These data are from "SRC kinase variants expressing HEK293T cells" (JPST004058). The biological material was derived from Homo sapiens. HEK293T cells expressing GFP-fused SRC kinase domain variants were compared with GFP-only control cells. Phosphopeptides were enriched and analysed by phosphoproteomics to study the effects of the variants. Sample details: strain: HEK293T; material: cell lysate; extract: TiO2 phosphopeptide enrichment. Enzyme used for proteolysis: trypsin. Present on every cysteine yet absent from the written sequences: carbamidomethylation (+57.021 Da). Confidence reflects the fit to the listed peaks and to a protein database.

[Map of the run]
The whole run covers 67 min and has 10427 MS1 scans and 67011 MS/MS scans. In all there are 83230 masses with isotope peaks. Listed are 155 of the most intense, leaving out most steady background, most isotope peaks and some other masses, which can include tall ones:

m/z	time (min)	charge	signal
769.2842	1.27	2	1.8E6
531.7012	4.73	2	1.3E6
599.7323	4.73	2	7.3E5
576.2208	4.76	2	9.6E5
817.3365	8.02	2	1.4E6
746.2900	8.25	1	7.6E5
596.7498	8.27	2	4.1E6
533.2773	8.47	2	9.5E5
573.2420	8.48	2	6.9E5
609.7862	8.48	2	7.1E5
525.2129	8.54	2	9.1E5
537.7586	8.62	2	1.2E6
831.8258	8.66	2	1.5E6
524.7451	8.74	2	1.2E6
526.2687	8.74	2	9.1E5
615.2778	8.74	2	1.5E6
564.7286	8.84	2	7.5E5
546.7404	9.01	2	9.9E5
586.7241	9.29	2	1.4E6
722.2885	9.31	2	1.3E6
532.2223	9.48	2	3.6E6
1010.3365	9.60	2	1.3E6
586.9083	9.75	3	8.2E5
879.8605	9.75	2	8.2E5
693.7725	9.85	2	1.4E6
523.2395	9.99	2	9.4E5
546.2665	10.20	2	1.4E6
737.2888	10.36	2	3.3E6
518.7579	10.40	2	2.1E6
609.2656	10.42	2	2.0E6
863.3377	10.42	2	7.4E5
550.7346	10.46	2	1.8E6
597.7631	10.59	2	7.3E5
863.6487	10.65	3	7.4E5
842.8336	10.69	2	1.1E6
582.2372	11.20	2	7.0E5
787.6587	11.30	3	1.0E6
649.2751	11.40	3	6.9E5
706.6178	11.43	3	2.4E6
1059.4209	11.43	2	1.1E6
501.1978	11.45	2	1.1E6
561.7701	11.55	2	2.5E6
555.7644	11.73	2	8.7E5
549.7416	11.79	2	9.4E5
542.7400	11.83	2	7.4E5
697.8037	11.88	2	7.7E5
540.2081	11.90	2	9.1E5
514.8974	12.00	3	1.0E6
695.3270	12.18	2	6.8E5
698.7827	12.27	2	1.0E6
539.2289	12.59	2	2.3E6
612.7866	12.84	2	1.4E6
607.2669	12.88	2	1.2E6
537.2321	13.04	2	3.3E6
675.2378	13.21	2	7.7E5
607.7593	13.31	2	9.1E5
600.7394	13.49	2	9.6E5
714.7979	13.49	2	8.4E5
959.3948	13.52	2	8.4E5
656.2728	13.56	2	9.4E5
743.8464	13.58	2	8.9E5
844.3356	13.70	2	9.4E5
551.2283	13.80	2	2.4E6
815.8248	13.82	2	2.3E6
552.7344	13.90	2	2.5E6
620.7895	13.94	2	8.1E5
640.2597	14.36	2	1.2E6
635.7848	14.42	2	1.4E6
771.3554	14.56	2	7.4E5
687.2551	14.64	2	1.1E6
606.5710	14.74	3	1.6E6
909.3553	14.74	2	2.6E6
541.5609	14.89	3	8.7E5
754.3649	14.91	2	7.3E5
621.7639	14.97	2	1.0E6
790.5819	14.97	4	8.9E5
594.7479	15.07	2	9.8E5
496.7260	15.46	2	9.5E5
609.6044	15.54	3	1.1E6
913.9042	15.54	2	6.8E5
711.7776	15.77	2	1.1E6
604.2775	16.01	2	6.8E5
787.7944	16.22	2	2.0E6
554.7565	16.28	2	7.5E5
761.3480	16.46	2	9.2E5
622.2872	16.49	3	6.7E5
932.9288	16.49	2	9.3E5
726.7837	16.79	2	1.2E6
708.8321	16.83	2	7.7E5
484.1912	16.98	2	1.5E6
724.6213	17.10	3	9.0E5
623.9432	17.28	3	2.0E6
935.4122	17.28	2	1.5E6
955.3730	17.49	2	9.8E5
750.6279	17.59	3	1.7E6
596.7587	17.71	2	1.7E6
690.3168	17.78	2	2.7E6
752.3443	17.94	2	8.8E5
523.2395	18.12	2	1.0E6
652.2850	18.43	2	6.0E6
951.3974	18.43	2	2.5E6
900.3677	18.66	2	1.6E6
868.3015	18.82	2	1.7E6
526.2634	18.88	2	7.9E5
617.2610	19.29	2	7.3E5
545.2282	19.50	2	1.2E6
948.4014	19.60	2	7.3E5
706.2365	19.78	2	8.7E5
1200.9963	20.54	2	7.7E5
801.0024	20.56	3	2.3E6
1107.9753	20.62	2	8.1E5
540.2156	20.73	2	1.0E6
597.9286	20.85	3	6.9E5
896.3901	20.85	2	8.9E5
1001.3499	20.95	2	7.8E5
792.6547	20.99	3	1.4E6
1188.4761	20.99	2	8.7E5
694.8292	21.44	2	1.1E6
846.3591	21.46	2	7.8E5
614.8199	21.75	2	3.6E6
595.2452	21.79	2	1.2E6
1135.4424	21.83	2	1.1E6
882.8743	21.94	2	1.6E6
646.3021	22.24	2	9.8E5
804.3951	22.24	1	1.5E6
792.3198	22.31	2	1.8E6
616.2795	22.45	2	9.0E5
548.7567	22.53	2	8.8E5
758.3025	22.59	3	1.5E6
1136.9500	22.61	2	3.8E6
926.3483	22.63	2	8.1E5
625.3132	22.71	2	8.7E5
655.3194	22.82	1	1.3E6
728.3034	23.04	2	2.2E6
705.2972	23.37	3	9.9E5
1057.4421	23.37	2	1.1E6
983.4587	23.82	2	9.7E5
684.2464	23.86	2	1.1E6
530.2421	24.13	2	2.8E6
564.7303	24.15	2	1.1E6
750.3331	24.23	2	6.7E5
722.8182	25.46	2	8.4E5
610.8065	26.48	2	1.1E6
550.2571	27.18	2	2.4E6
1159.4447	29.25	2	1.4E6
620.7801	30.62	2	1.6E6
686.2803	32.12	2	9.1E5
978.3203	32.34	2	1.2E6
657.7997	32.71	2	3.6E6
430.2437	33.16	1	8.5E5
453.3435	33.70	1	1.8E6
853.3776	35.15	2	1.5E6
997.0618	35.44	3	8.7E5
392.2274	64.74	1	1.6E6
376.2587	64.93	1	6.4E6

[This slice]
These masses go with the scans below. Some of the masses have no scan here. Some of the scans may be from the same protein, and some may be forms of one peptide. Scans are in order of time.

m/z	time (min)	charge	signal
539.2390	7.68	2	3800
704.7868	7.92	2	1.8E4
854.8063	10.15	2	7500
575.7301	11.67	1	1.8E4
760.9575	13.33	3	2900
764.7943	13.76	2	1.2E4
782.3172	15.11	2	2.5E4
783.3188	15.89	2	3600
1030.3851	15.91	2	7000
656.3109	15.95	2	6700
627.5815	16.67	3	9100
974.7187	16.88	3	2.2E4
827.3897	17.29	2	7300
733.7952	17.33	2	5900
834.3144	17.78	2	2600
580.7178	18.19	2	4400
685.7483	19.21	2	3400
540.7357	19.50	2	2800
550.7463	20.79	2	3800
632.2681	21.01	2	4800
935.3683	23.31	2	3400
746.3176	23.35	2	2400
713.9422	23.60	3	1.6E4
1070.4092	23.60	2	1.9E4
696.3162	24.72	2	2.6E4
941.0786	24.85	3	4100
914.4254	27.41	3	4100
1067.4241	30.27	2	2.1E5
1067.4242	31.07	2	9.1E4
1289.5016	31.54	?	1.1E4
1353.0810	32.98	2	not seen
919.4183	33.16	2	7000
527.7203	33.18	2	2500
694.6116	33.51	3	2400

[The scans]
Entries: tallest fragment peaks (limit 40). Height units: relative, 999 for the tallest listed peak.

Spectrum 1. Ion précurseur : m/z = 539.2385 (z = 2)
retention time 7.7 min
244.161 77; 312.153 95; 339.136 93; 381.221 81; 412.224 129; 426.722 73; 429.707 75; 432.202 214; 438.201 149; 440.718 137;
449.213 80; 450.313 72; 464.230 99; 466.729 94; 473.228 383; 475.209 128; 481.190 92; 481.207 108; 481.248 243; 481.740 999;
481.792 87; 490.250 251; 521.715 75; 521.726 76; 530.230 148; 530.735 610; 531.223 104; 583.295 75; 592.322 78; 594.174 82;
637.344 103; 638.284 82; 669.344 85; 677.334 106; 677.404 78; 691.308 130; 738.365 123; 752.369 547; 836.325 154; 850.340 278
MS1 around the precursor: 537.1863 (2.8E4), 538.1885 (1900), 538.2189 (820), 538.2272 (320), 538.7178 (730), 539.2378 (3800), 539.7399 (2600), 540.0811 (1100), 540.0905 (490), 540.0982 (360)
Fragment ions: y2 +PK (244.16), y3 +H (381.22), y7 (836.33), y8^2 +L (475.21), y7-98 (738.37), b3-17 (312.15), prec-98^2 (490.25), prec-18^2 (530.23), prec-17^2 (530.74)
Leading candidate: QLSS(ph)NSHPK (45%); alternatively QLSSNS(ph)HPK (45%); alternatively QLS(ph)SNSHPK (10%)

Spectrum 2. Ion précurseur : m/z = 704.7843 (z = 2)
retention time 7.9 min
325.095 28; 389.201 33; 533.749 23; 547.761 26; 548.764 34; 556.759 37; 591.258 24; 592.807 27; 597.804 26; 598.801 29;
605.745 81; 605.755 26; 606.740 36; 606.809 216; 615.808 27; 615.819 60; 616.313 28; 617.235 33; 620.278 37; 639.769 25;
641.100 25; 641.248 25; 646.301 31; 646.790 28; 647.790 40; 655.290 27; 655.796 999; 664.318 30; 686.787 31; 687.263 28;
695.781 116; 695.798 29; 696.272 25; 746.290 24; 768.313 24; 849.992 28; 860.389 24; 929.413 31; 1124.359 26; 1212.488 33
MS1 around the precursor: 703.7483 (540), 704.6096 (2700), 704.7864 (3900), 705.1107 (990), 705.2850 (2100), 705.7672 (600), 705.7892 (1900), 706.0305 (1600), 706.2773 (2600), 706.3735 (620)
Fragment ions: y9 (1124.36), prec-98^2 (655.80), prec-18^2 (695.78), prec-17^2 (696.27)
Leading candidate: KRS(ph)GNSDS(ph)IER (25%); alternatively KRSGNS(ph)DS(ph)IER (20%); alternatively KRS(ph)GNS(ph)DSIER (15%)

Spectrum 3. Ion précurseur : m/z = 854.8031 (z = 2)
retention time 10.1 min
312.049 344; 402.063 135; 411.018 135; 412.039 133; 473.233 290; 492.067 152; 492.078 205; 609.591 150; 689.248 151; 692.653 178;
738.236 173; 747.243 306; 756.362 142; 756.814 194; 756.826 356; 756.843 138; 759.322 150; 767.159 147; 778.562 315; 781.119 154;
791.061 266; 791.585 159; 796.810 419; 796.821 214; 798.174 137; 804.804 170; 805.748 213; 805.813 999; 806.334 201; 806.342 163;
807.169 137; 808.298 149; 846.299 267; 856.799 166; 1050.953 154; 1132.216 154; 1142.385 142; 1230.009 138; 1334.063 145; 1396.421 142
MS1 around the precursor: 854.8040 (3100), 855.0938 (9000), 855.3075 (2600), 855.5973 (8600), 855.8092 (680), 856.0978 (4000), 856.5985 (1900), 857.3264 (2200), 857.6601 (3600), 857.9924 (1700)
Fragment ions: y5 (473.23), y10 (1142.39), y12 +SS(ph) (1396.42), y13^2 +P (747.24), y13-18^2 (738.24), prec-98^2 (805.81), prec-17^2 (846.30)
Leading candidate: SKPSS(ph)S(ph)EEDEGPGDK (40%); alternatively SKPS(ph)SS(ph)EEDEGPGDK (25%); alternatively SKPS(ph)S(ph)SEEDEGPGDK (10%); alternatively S(ph)KPSSS(ph)EEDEGPGDK (10%)

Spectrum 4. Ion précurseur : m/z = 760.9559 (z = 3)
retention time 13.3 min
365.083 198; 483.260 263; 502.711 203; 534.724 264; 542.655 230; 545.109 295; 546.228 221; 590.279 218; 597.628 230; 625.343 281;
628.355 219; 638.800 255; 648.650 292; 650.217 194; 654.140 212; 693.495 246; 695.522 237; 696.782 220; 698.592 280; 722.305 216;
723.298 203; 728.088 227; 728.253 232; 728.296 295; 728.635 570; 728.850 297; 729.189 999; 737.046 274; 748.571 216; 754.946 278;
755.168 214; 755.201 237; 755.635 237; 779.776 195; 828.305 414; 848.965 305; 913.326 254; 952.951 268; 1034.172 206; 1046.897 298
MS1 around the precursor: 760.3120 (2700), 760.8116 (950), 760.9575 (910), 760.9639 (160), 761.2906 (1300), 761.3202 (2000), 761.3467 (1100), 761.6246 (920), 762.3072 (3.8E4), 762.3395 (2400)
Fragment ions: y6 (625.34), y14^2 (779.78), y15^2 +P (828.31), y20^2 (1046.90), b8 (723.30), b11-98^2 (502.71), b12-98^2 (546.23), prec-98^3 (728.30), prec-18^3 (754.95), prec-98^3 M+1 (728.64)
Leading candidate: TSGGDHAPDS(ph)PSGENS(ph)PAPQGR (75%); alternatively TSGGDHAPDSPS(ph)GENS(ph)PAPQGR (10%)

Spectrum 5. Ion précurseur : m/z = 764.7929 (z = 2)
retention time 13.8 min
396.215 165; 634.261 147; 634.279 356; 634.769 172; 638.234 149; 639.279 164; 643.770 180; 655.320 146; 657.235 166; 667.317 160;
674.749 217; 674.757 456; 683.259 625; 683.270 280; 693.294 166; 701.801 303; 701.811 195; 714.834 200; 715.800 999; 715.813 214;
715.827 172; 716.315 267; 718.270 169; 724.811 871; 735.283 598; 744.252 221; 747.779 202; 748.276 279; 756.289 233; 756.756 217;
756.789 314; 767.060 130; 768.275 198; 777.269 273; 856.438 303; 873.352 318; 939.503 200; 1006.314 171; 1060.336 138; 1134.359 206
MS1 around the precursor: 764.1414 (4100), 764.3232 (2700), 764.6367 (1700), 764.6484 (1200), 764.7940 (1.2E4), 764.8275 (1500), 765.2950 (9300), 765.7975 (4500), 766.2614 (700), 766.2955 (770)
Fragment ions: y4 (638.23), y5 +P (735.28), b5 (657.24), b10^2 (634.28), y5-17 (718.27), b6-17 (777.27), b7-18 (873.35), prec-98^2 (715.80), prec-17^2 (756.29), prec-17^2 M+1 (756.79)
Leading candidate: GAY(ph)REHPYGRY(ph) (85%); alternatively GAY(ph)REHPY(ph)GRY (5%)

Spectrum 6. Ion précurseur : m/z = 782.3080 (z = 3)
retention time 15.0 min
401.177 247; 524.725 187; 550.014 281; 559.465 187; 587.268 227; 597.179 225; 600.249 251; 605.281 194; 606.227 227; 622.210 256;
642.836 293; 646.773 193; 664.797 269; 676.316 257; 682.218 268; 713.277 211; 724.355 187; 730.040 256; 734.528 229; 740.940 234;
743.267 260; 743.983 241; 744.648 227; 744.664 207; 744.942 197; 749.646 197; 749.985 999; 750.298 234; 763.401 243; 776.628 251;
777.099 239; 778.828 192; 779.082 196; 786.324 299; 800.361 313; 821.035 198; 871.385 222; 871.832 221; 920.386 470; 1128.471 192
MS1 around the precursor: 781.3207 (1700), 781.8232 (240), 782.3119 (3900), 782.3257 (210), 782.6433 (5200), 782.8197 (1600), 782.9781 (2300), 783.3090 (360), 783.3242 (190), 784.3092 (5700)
Fragment ions: y5 (605.28), y6 +A (676.32), y8 +DE (920.39), y9^2 +Q (524.73), b7 (800.36), b8 +A (871.39), b13^2 (713.28), y5-18 (587.27), b12-98^2 (600.25), b15-98^2 (786.32), prec-98^3 (749.65), prec-17^3 (776.63)
Leading candidate: EREAANEAGDS(ph)SQDEAEDDVK (65%); alternatively EREAANEAGDSS(ph)QDEAEDDVK (20%)

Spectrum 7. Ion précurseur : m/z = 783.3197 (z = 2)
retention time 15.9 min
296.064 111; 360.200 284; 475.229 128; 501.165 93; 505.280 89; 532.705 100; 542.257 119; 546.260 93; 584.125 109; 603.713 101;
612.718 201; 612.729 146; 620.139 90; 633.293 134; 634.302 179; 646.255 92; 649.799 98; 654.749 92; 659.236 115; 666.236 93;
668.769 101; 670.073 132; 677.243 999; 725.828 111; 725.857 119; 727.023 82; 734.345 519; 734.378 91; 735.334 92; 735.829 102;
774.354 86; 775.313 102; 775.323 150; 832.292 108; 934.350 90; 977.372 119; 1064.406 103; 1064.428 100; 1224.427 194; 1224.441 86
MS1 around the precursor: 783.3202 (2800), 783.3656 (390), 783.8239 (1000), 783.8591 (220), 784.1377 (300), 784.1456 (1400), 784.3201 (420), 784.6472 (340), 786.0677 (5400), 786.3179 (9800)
Fragment ions: y3 +GQR (360.20), y4 +D (475.23), y5 +A (546.26), y6 +S (633.29), y7 +T (734.35), y8 +Y(ph) (977.37), y9 +S (1064.41), y9^2 (532.71), y10 +C (1224.44), y10^2 (612.72), y11^2 +E (677.24), b6 (832.29), y10-18^2 (603.71), int(ECSY(ph)) (620.14)
Leading candidate: VIECSY(ph)TSADGQR (98%)

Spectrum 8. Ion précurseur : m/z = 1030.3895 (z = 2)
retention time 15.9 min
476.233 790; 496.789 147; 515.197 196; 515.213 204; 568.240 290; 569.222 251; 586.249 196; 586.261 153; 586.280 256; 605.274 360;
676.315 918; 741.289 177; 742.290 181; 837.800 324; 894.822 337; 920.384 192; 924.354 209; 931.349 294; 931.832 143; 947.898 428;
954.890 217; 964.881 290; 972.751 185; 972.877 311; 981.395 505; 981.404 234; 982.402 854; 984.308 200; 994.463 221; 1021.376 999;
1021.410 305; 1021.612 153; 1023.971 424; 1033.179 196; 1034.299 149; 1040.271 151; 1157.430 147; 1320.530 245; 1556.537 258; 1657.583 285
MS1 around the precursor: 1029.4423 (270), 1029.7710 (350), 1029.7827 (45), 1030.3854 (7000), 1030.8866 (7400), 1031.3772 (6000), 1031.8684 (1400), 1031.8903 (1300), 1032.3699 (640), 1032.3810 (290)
Fragment ions: y4 (476.23), y5 +E (605.27), y6 +A (676.32), y8 +DE (920.38), y15^2 (837.80), y16^2 +N (894.82), b5 (515.21), b6 +A (586.25), y15-17 (1657.58), b6-18 (568.24), b6-17 (569.22), b12-98 (1157.43), prec-98^2 (981.40), prec-18^2 (1021.38)
Leading candidate: EAANEAGDSS(ph)QDEAEDDVK (80%); alternatively EAANEAGDS(ph)SQDEAEDDVK (15%)

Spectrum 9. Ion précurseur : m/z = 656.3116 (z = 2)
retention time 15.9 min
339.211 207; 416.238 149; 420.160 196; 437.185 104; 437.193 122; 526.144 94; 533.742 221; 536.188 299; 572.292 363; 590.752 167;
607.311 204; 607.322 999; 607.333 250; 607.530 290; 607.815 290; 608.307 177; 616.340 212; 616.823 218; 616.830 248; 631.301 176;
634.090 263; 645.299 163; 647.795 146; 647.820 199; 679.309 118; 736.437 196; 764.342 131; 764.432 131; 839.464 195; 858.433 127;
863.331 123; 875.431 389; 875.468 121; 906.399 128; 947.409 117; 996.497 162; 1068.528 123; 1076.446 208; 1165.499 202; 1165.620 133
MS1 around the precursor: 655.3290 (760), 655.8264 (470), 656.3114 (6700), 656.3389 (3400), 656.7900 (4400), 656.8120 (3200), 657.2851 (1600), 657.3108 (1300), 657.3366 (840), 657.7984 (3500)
Fragment ions: y6 (679.31), y8 +PV (875.43), b3 +VRT(ph) (437.19), b6 +PVM (764.34), b10 (1165.50), b3-98 (339.21), b3-17 (420.16), b8-18 (947.41), b9-98 (996.50), b9-18 (1076.45), prec-98^2 (607.32), prec-17^2 (647.80)
Leading candidate: VRT(ph)PVMNSEAK (99%)

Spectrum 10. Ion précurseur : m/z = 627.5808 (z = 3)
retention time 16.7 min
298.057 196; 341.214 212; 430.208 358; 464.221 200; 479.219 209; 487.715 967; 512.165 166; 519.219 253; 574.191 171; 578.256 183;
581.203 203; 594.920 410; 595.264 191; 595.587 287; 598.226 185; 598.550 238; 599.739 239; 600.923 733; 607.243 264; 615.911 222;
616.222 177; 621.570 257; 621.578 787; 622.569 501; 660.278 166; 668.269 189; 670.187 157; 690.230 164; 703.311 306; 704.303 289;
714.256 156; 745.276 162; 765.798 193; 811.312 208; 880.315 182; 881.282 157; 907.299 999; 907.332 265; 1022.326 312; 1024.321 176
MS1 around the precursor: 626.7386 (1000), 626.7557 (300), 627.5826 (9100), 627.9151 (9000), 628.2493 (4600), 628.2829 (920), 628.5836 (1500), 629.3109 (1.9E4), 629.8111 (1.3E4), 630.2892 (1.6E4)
Fragment ions: y5 (703.31), y6^2 +R (430.21), y7^2 +D (487.72), b7 (907.30), b8 +D (1022.33), b9-17^2 (581.20), prec-98^3 (594.92), prec-18^3 (621.58)
Leading candidate: GY(ph)DRGYDDRDYYSR (30%); alternatively GYDRGY(ph)DDRDYYSR (30%)

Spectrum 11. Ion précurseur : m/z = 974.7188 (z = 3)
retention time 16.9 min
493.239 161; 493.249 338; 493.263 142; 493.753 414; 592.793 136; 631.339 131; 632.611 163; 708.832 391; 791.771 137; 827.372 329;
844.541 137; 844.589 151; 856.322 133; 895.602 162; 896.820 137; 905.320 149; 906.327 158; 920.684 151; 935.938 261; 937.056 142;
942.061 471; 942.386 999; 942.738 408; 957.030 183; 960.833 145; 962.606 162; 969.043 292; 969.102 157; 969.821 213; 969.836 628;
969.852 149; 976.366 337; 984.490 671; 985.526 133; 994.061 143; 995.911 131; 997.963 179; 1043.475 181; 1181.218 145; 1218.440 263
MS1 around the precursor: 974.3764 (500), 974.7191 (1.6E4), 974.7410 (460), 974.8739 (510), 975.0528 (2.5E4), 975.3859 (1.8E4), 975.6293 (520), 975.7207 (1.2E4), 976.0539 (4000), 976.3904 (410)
Fragment ions: no assignments
Leading candidate: none found

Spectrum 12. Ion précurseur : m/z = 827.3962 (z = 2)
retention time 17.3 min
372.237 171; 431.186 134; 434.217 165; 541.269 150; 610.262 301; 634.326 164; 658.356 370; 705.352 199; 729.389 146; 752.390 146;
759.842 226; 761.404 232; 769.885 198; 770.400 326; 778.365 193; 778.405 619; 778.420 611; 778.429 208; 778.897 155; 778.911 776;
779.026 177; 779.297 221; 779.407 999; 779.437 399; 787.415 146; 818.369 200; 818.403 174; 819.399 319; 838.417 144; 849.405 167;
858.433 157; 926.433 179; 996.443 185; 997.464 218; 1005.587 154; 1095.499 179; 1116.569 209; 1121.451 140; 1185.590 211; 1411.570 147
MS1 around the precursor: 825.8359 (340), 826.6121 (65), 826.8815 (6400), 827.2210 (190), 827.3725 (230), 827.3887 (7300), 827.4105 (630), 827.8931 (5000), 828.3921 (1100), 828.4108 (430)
Fragment ions: y5 (610.26), y9 (996.44), y10 +V (1095.50), b7 (658.36), b8 +A (729.39), b9 +E (858.43), b6-18 (541.27), b15-98^2 (705.35), prec-98^2 (778.41)
Leading candidate: KNGSTAVAESVAS(ph)PQK (55%); alternatively KNGSTAVAES(ph)VASPQK (35%)

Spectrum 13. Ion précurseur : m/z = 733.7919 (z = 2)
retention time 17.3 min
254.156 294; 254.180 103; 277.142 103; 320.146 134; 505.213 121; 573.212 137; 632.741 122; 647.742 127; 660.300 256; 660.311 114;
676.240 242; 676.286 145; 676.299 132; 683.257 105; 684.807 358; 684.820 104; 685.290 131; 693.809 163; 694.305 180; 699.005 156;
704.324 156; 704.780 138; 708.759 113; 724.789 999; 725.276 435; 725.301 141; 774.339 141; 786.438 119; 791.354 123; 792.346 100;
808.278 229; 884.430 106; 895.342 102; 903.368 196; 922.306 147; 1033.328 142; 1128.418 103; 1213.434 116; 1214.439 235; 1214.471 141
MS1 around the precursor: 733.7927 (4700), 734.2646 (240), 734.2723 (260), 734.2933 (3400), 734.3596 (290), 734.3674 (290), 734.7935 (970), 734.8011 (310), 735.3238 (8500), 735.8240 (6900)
Fragment ions: y4 (676.24), y6 +DM (922.31), y8 +YQ (1213.43), b2 +RP (254.16), b5 +YQD (660.31), b6 +M (791.35), y7-17 (1033.33), b6-17 (774.34), b7-17 (903.37), b8-18^2 (573.21), prec-98^2 (684.81), prec-18^2 (724.79), prec-17^2 (725.28)
Leading candidate: RPYQDMEY(ph)ER (90%)

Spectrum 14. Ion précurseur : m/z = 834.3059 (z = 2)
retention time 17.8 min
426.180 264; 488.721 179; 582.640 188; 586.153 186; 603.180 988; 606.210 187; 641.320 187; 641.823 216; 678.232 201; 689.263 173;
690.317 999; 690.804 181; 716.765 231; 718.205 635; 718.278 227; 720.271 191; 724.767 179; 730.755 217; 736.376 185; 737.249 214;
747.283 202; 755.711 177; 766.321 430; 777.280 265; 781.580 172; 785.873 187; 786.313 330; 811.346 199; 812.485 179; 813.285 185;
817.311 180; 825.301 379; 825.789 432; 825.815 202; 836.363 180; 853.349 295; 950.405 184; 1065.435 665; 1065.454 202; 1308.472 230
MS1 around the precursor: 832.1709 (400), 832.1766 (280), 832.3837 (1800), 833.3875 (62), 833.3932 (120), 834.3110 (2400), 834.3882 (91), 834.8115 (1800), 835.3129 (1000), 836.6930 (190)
Fragment ions: y6 (766.32), y7 +S (853.35), y8 +P (950.41), y9 +D (1065.44), y10 +Y(ph) (1308.47), y12^2 +NA (747.28), b5 (603.18), b6 +D (718.21), b5-17 (586.15), prec-18^2 (825.30), prec-17^2 (825.79)
Leading candidate: SSNAY(ph)DPSQMCAEK (90%)

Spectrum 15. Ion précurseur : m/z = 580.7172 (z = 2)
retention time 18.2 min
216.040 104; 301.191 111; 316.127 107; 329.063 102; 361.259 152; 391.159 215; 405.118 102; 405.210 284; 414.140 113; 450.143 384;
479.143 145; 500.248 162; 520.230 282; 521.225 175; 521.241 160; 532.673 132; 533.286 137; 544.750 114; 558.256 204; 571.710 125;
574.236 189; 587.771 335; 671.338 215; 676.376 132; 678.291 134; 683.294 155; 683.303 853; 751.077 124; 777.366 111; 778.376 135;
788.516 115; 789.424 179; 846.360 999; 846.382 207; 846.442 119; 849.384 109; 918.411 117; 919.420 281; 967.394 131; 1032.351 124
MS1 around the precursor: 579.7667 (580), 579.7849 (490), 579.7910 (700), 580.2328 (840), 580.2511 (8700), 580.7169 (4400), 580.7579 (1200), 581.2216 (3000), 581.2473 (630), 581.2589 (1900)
Fragment ions: y3 +TER (405.21), y4 +D (520.23), y5 +Y (683.30), y6 +Y (846.36), a1 (216.04), a3 (450.14), prec-18^2 (571.71)
Leading candidate: Y(ph)AYYDTER (98%)

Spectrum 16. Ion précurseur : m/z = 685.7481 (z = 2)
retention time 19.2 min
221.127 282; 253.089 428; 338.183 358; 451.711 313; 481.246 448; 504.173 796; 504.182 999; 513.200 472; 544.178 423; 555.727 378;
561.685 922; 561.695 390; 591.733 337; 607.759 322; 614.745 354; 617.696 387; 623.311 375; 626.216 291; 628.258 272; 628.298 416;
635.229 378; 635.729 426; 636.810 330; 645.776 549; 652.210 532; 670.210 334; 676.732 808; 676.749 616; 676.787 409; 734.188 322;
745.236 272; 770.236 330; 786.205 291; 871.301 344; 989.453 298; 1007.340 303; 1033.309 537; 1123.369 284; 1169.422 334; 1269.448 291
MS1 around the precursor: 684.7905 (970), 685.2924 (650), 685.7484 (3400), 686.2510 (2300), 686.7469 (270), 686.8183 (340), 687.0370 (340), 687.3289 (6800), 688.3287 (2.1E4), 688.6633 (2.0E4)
Fragment ions: y2 +YR (338.18), y6 (1007.34), y6^2 (504.17), y7^2 +D (561.69), y8 +F (1269.45), y8^2 (635.23), b7 (1033.31), y8-18^2 (626.22), a2 (221.13), prec-18^2 (676.75), y8^2 M+1 (635.73)
Leading candidate: TFDHY(ph)CEYR (98%)

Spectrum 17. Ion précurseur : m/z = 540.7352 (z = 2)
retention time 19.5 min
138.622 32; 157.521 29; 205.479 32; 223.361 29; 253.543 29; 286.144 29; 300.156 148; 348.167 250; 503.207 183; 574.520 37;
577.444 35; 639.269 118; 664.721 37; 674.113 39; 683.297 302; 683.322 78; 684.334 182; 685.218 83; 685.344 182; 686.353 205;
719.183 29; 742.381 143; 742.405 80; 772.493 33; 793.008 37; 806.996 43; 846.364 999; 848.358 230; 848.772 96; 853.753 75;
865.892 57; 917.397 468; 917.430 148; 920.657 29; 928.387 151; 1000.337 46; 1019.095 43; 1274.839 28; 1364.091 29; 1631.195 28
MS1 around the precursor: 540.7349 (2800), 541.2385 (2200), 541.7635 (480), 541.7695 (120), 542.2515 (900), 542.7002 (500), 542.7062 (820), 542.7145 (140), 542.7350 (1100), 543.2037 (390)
Fragment ions: y5 (683.30), y6 +Y (846.36), y7 +A (917.40), y4-17 (503.21)
Leading candidate: YAYYDTER (90%)

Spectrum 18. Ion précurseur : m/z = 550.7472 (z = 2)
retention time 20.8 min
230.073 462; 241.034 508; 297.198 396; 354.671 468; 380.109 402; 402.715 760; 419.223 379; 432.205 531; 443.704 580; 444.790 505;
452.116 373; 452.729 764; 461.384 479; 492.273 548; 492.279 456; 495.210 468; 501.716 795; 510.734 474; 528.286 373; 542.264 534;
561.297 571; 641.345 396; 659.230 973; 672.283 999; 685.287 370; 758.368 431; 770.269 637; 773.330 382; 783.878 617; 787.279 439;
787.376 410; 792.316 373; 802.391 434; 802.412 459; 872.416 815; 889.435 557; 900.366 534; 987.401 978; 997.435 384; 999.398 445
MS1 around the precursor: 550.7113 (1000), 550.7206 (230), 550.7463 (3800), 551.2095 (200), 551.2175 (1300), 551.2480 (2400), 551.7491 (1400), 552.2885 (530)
Fragment ions: y5 (659.23), y6 +Q (787.28), y7 +L (900.37), y8 +S (987.40), b7 (787.38), y4-98 (432.21), y6-17 (770.27), y7-98 (802.39), y8-98 (889.44)
Leading candidate: LSLQESES(ph)K (65%); alternatively LSLQES(ph)ESK (35%)

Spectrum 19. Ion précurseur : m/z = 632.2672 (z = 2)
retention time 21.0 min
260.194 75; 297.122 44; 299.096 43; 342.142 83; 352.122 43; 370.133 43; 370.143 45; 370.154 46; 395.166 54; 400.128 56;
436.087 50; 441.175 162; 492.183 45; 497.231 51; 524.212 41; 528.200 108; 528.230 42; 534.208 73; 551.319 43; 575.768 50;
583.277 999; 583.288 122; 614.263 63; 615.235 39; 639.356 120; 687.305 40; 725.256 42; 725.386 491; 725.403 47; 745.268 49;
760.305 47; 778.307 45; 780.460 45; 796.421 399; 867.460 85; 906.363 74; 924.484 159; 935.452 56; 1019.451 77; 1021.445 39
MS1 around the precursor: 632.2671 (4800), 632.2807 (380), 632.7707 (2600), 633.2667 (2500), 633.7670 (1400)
Fragment ions: y2 +LK (260.19), y4 +YQ (551.32), y6 +SS (725.39), y7 +A (796.42), y8 +A (867.46), y9 +G (924.48), b4-98 (299.10), b5-98 (370.13), b6-98 (441.18), b7-98 (528.20), b8-98 (615.24), b9-98 (778.31), b10-98 (906.36), b11-98 (1019.45), prec-98^2 (583.28)
Leading candidate: GS(ph)DGAASSYQLK (99%)

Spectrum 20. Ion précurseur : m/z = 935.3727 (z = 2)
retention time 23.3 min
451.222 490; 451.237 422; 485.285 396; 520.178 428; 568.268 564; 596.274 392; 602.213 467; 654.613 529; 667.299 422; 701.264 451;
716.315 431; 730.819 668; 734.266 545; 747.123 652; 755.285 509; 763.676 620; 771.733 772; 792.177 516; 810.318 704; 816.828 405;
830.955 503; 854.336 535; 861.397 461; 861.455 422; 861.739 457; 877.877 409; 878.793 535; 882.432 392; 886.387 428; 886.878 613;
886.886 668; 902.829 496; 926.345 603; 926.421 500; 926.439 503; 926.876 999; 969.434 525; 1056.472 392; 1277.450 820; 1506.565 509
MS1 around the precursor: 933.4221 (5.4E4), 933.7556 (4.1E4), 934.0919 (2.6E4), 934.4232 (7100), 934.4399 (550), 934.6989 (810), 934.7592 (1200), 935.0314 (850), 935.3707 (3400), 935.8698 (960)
Fragment ions: y5 (485.29), y15 (1506.57), y16^2 +I (810.32), b4 (451.22), y14-18^2 (701.26), b8-18 (854.34), prec-98^2 (886.39), prec-98^2 M+1 (886.89)
Leading candidate: YSISSSCSSS(ph)GDSGGVPR (25%); alternatively YSISSSCSSSGDS(ph)GGVPR (15%); alternatively YSISSSCSS(ph)SGDSGGVPR (10%)

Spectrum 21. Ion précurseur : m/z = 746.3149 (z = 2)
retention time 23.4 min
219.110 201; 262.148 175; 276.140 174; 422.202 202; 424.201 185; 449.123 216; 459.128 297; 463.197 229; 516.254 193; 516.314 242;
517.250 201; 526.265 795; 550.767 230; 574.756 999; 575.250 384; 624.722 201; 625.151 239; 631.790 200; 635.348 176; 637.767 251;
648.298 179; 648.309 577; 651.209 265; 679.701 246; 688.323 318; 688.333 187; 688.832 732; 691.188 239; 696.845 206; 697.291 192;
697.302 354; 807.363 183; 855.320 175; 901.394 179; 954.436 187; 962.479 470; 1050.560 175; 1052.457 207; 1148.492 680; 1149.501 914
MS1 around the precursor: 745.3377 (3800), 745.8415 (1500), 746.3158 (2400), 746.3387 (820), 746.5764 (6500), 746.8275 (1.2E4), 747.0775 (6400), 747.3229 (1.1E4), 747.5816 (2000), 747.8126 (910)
Fragment ions: y9 (962.48), b2 +FA (219.11), y8-18^2 (424.20), y10-98^2 (516.25), b12-98 (1148.49), b12-98 M+1 (1149.50)
Leading candidate: FAGSS(ph)PSQSSMVAR (85%)

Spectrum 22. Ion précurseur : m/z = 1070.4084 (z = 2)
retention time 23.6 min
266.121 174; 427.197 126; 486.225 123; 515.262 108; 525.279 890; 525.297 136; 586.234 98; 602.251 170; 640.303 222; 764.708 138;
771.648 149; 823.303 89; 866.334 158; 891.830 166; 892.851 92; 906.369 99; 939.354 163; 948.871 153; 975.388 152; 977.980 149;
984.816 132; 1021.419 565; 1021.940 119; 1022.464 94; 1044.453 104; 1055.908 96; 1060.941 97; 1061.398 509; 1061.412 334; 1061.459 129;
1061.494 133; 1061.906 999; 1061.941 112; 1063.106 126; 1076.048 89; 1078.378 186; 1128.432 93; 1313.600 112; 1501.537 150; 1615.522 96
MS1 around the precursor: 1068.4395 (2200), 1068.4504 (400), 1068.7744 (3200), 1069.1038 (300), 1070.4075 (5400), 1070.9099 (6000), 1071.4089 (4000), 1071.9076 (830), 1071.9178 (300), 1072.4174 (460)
Fragment ions: y5 (525.28), y6 +D (640.30), y10 (1128.43), y15^2 (891.83), b4 (486.23), b13 (1615.52), prec-98^2 (1021.42), prec-18^2 (1061.40), prec-17^2 (1061.91)
Leading candidate: ELDQDMVT(ph)EDEDDPGSHK (90%)

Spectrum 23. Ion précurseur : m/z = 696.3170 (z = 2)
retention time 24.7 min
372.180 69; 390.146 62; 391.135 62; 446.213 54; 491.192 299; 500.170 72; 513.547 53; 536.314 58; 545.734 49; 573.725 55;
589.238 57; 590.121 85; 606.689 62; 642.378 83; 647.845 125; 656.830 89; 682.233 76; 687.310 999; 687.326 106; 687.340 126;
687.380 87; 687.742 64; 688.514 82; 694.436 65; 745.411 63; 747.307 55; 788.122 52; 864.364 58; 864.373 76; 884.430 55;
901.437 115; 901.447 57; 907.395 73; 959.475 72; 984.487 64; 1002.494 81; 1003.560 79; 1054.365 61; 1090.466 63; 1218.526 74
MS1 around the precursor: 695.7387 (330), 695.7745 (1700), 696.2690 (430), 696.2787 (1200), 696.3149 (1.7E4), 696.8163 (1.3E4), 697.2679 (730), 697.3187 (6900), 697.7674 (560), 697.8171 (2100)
Fragment ions: y2 +Y(ph)K (390.15), y3 +T (491.19), y6 +PFE (864.36), b3 +EIE (372.18), b7 (901.44), b8 +T (1002.49), b7-17 (884.43), b8-18 (984.49), prec-18^2 (687.31)
Leading candidate: EIERPFETY(ph)K (90%)

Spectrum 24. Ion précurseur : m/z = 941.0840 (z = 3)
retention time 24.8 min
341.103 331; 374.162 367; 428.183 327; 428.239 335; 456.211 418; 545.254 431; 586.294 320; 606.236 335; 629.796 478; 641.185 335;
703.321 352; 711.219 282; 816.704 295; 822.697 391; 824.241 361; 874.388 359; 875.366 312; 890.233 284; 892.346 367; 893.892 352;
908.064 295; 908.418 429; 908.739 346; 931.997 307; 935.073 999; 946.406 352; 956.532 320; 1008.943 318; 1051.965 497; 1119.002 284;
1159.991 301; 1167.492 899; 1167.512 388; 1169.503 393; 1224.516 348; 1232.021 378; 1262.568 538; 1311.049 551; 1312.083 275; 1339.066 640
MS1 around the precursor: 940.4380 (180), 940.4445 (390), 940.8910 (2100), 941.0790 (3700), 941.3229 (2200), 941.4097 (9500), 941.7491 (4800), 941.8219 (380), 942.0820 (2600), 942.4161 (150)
Fragment ions: y19^2 (1051.97), y22^2 +GSS (1167.49), y23^2 +E (1232.02), y25^2 +GT (1311.05), b6 (545.25), prec-98^3 (908.42), prec-18^3 (935.07)
Leading candidate: VTGTEGSSSTLVDY(ph)TSTSSTGGS(ph)PVRK (10%); alternatively VTGTEGSSSTLVDYTSTSS(ph)TGGS(ph)PVRK (5%); alternatively VTGTEGSSSTLVDYTSTS(ph)STGGS(ph)PVRK (5%); alternatively VTGTEGSSSTLVDYTS(ph)TSSTGGS(ph)PVRK (5%)

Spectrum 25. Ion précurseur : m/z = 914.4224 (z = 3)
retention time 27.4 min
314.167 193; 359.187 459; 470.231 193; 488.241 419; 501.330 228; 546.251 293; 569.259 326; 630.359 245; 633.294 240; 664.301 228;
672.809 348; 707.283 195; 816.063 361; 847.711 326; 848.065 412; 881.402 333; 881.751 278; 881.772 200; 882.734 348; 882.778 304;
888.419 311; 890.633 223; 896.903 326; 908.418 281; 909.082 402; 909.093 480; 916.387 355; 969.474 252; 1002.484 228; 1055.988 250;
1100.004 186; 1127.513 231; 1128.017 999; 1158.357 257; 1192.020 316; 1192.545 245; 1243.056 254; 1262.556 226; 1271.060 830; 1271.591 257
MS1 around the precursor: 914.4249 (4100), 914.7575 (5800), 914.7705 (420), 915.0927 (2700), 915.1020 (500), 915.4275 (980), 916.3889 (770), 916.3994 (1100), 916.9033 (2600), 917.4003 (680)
Fragment ions: y8 (881.40), y13^2 (672.81), y22^2 (1127.51), y23^2 +E (1192.02), y25^2 +GT (1271.06), y25^3 (847.71), b4 (359.19), b5 +E (488.24), y13-17^2 (664.30), y25-17^2 (1262.56), b5-18 (470.23), b11-18 (1002.48), prec-98^3 (881.77), prec-18^3 (908.42)
Leading candidate: VTGTEGSSSTLVDYTSTSSTGGS(ph)PVRK (35%); alternatively VTGTEGSSSTLVDYTSTSS(ph)TGGSPVRK (5%)

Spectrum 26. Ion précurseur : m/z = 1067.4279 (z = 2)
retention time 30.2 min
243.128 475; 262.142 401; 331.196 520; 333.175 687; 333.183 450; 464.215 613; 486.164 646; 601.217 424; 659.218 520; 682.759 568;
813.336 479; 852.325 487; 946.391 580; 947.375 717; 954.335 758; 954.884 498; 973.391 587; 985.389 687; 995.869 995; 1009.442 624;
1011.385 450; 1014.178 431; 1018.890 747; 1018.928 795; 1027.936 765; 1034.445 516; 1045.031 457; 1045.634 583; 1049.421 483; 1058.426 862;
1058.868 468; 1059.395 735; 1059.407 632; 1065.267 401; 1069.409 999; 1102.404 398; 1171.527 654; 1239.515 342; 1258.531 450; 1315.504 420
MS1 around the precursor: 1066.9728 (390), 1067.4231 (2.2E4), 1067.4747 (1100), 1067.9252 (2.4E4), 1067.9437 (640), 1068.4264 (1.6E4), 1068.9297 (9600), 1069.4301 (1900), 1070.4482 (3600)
Fragment ions: y2 +DK (262.14), y3 +A (333.18), y4 +M (464.22), y10-98 (1239.52), prec-18^2 (1058.43)
Leading candidate: LEYNYNS(ph)HNVY(ph)IMADK (60%); alternatively LEY(ph)NYNS(ph)HNVYIMADK (10%); alternatively LEY(ph)NYNSHNVY(ph)IMADK (10%)

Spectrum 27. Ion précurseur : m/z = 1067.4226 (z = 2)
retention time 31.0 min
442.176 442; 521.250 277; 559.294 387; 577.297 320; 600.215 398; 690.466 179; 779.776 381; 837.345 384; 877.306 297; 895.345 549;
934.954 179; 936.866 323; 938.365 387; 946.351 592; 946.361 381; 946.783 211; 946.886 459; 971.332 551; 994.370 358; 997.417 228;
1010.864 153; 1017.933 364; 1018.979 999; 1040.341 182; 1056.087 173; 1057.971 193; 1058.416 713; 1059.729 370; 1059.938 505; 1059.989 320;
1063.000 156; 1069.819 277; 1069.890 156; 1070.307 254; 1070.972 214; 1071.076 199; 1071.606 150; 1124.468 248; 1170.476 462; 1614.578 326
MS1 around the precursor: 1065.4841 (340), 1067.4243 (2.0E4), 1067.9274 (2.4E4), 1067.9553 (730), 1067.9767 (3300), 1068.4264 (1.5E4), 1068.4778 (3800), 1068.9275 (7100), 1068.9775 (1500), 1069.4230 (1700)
Fragment ions: y5 (577.30), y14^2 (946.36), y15^2 +E (1010.86), b4 (600.22), b6 +YN (877.31), b14^2 (936.87), b15^2 +D (994.37), y5-18 (559.29), b7-98 (946.35), prec-18^2 (1058.42)
Leading candidate: LEY(ph)NYNS(ph)HNVYIMADK (40%); alternatively LEYNY(ph)NS(ph)HNVYIMADK (30%); alternatively LEY(ph)NYNSHNVY(ph)IMADK (10%); alternatively LEYNY(ph)NSHNVY(ph)IMADK (5%)

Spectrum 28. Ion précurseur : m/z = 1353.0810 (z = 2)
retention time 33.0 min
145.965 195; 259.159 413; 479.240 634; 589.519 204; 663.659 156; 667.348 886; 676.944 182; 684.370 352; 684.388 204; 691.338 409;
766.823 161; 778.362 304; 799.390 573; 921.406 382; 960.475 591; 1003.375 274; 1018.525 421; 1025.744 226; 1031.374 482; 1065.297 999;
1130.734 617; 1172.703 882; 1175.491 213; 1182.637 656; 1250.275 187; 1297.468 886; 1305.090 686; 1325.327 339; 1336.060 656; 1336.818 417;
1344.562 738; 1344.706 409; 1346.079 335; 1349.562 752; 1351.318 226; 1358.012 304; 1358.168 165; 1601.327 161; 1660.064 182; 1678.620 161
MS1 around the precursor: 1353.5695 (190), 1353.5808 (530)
Fragment ions: y5 (479.24), y7 +PD (691.34), y9 +ET (921.41), b6 (684.37), b8 +FE (960.48), b6-17 (667.35), prec-17^2 (1344.56)
Leading candidate: QSQIQVFEDGADTTS(ph)PETPDSSASK (30%); alternatively QSQIQVFEDGADTTSPET(ph)PDSSASK (20%)

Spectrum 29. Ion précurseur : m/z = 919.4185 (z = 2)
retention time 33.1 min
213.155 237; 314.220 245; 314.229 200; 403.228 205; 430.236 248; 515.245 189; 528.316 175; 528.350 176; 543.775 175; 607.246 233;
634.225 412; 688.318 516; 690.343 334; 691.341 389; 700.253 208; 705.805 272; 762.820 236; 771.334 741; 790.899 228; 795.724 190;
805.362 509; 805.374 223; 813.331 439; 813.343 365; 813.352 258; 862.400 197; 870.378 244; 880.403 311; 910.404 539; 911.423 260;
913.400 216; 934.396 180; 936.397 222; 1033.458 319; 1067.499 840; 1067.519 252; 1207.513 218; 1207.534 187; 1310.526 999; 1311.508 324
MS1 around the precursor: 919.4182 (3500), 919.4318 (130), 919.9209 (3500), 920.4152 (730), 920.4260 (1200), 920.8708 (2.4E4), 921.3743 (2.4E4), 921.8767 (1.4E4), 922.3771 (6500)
Fragment ions: y3 +VER (403.23), y6 +GTE (690.34), y7 +D (805.37), y9 +YV (1067.50), y10 +Y(ph) (1310.53), y12^2 +DV (762.82), y13^2 +T (813.34), b6 (771.33), b7 +Y (934.40), b8 +V (1033.46), y4-17 (515.25), prec-18^2 (910.40)
Leading candidate: VITDVY(ph)YVDGTEVER (99%)

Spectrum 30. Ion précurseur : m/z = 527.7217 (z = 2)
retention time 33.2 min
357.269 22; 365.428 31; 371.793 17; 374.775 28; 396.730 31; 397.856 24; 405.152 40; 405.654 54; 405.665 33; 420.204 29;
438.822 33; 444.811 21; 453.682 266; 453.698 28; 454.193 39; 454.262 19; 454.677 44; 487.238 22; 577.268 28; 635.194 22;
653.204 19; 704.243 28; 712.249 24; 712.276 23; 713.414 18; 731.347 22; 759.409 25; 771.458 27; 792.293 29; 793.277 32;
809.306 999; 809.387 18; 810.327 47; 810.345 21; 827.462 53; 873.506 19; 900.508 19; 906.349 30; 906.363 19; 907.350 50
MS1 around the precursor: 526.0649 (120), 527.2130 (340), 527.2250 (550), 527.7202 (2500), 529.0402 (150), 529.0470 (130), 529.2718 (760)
Fragment ions: no assignments
Leading candidate: no peptide assigned

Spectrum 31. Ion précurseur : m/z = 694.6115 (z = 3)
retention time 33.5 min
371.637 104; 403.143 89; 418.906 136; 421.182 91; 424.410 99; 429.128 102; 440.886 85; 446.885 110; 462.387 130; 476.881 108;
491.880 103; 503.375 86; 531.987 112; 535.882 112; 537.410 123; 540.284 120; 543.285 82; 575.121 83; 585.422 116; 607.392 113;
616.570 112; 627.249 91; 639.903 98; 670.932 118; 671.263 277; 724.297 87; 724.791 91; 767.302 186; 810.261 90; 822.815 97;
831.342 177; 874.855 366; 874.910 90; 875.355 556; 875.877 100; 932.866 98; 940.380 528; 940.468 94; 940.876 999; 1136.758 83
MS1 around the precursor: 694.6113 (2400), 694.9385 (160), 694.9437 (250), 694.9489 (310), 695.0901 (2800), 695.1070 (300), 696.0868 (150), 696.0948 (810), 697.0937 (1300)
Fragment ions: y12^2 (767.30), y13^2 +Q (831.34), y14^2 +S (874.86), y15^2 +M (940.38), y15^3 (627.25), y16^3 +M (670.93), y13-17^2 (822.82), b4-18 (403.14), y16^3 M+1 (671.26), y14^2 M+1 (875.36), y15^2 M+1 (940.88)
Leading candidate: AMMSQSGHEY(ph)DPINYMK (60%); alternatively AMMSQSGHEYDPINY(ph)MK (25%)

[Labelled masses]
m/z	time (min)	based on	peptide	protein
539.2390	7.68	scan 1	QLSS(ph)NSHPK (site uncertain)	ADCY9
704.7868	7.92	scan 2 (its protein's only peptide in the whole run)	KRS(ph)GNSDS(ph)IER (only a guess)	APTX, if the peptide is right (rests on one peptide)
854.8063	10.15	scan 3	SKPSS(ph)S(ph)EEDEGPGDK (site uncertain)	XPC
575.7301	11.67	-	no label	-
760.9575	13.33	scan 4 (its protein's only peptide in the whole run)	TSGGDHAPDS(ph)PSGENS(ph)PAPQGR (site uncertain)	MUS81 (rests on one peptide)
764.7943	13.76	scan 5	GAY(ph)REHPYGRY(ph) (site uncertain)	KHDRBS1
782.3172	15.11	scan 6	EREAANEAGDS(ph)SQDEAEDDVK (site uncertain)	POLR3E
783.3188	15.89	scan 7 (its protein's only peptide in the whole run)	VIECSY(ph)TSADGQR	DHCR7 (rests on one peptide)
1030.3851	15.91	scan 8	EAANEAGDSS(ph)QDEAEDDVK (site uncertain)	POLR3E
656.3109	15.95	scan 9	VRT(ph)PVMNSEAK	WDR43
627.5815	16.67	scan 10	GY(ph)DRGYDDRDYYSR (only a guess)	TRA2B, if the peptide is right
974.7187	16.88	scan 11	no label	-
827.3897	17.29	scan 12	KNGSTAVAESVAS(ph)PQK (site uncertain)	TP53BP1
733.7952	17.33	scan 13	RPYQDMEY(ph)ER	RBM10
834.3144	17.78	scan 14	SSNAY(ph)DPSQMCAEK	BAZ1A
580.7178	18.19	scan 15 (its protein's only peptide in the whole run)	Y(ph)AYYDTER	EIF3F (rests on one peptide)
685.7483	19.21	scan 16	TFDHY(ph)CEYR	DYNC1H1
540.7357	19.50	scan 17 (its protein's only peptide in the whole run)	YAYYDTER	EIF3F (rests on one peptide)
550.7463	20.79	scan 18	LSLQESES(ph)K (site uncertain)	BAZ1A
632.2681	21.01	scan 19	GS(ph)DGAASSYQLK	DCTN1
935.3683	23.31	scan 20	YSISSSCSSS(ph)GDSGGVPR (only a guess)	ADCY9, if the peptide is right
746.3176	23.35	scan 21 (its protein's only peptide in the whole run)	FAGSS(ph)PSQSSMVAR	IRAK1 (rests on one peptide)
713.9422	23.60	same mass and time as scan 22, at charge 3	ELDQDMVT(ph)EDEDDPGSHK	BAZ1A
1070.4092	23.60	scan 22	ELDQDMVT(ph)EDEDDPGSHK	BAZ1A
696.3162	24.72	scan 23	EIERPFETY(ph)K	MKI67
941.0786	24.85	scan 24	VTGTEGSSSTLVDY(ph)TSTSSTGGS(ph)PVRK (only a guess)	RBBP6, if the peptide is right
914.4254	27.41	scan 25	VTGTEGSSSTLVDYTSTSSTGGS(ph)PVRK (only a guess)	RBBP6, if the peptide is right
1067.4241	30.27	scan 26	LEYNYNS(ph)HNVY(ph)IMADK (uncertain)	GFP, if the peptide is right
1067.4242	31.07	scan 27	LEY(ph)NYNS(ph)HNVYIMADK (site uncertain)	GFP
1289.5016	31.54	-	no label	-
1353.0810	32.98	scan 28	QSQIQVFEDGADTTS(ph)PETPDSSASK (only a guess)	DCTN1, if the peptide is right
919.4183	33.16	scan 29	VITDVY(ph)YVDGTEVER	TP53BP1
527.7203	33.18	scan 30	no label	-
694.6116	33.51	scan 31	AMMSQSGHEY(ph)DPINYMK (site uncertain)	RBBP6

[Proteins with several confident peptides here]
- Scans 6 and 8: 2 peptides of DNA-directed RNA polymerase III subunit RPC5 (POLR3E, Q9NVU0). These scans cover residues 151-171 of its 708 residues.
- Scans 12 and 29: 2 peptides of TP53-binding protein 1 (TP53BP1, Q12888). These scans cover residues 1016-1031 and 1253-1267 of its 1972 residues.
- Scans 14, 18 and 22: 3 peptides of Bromodomain adjacent to zinc finger domain protein 1A (BAZ1A, Q9NRL2). These scans cover residues 724-741, 960-973 and 1397-1405 of its 1556 residues.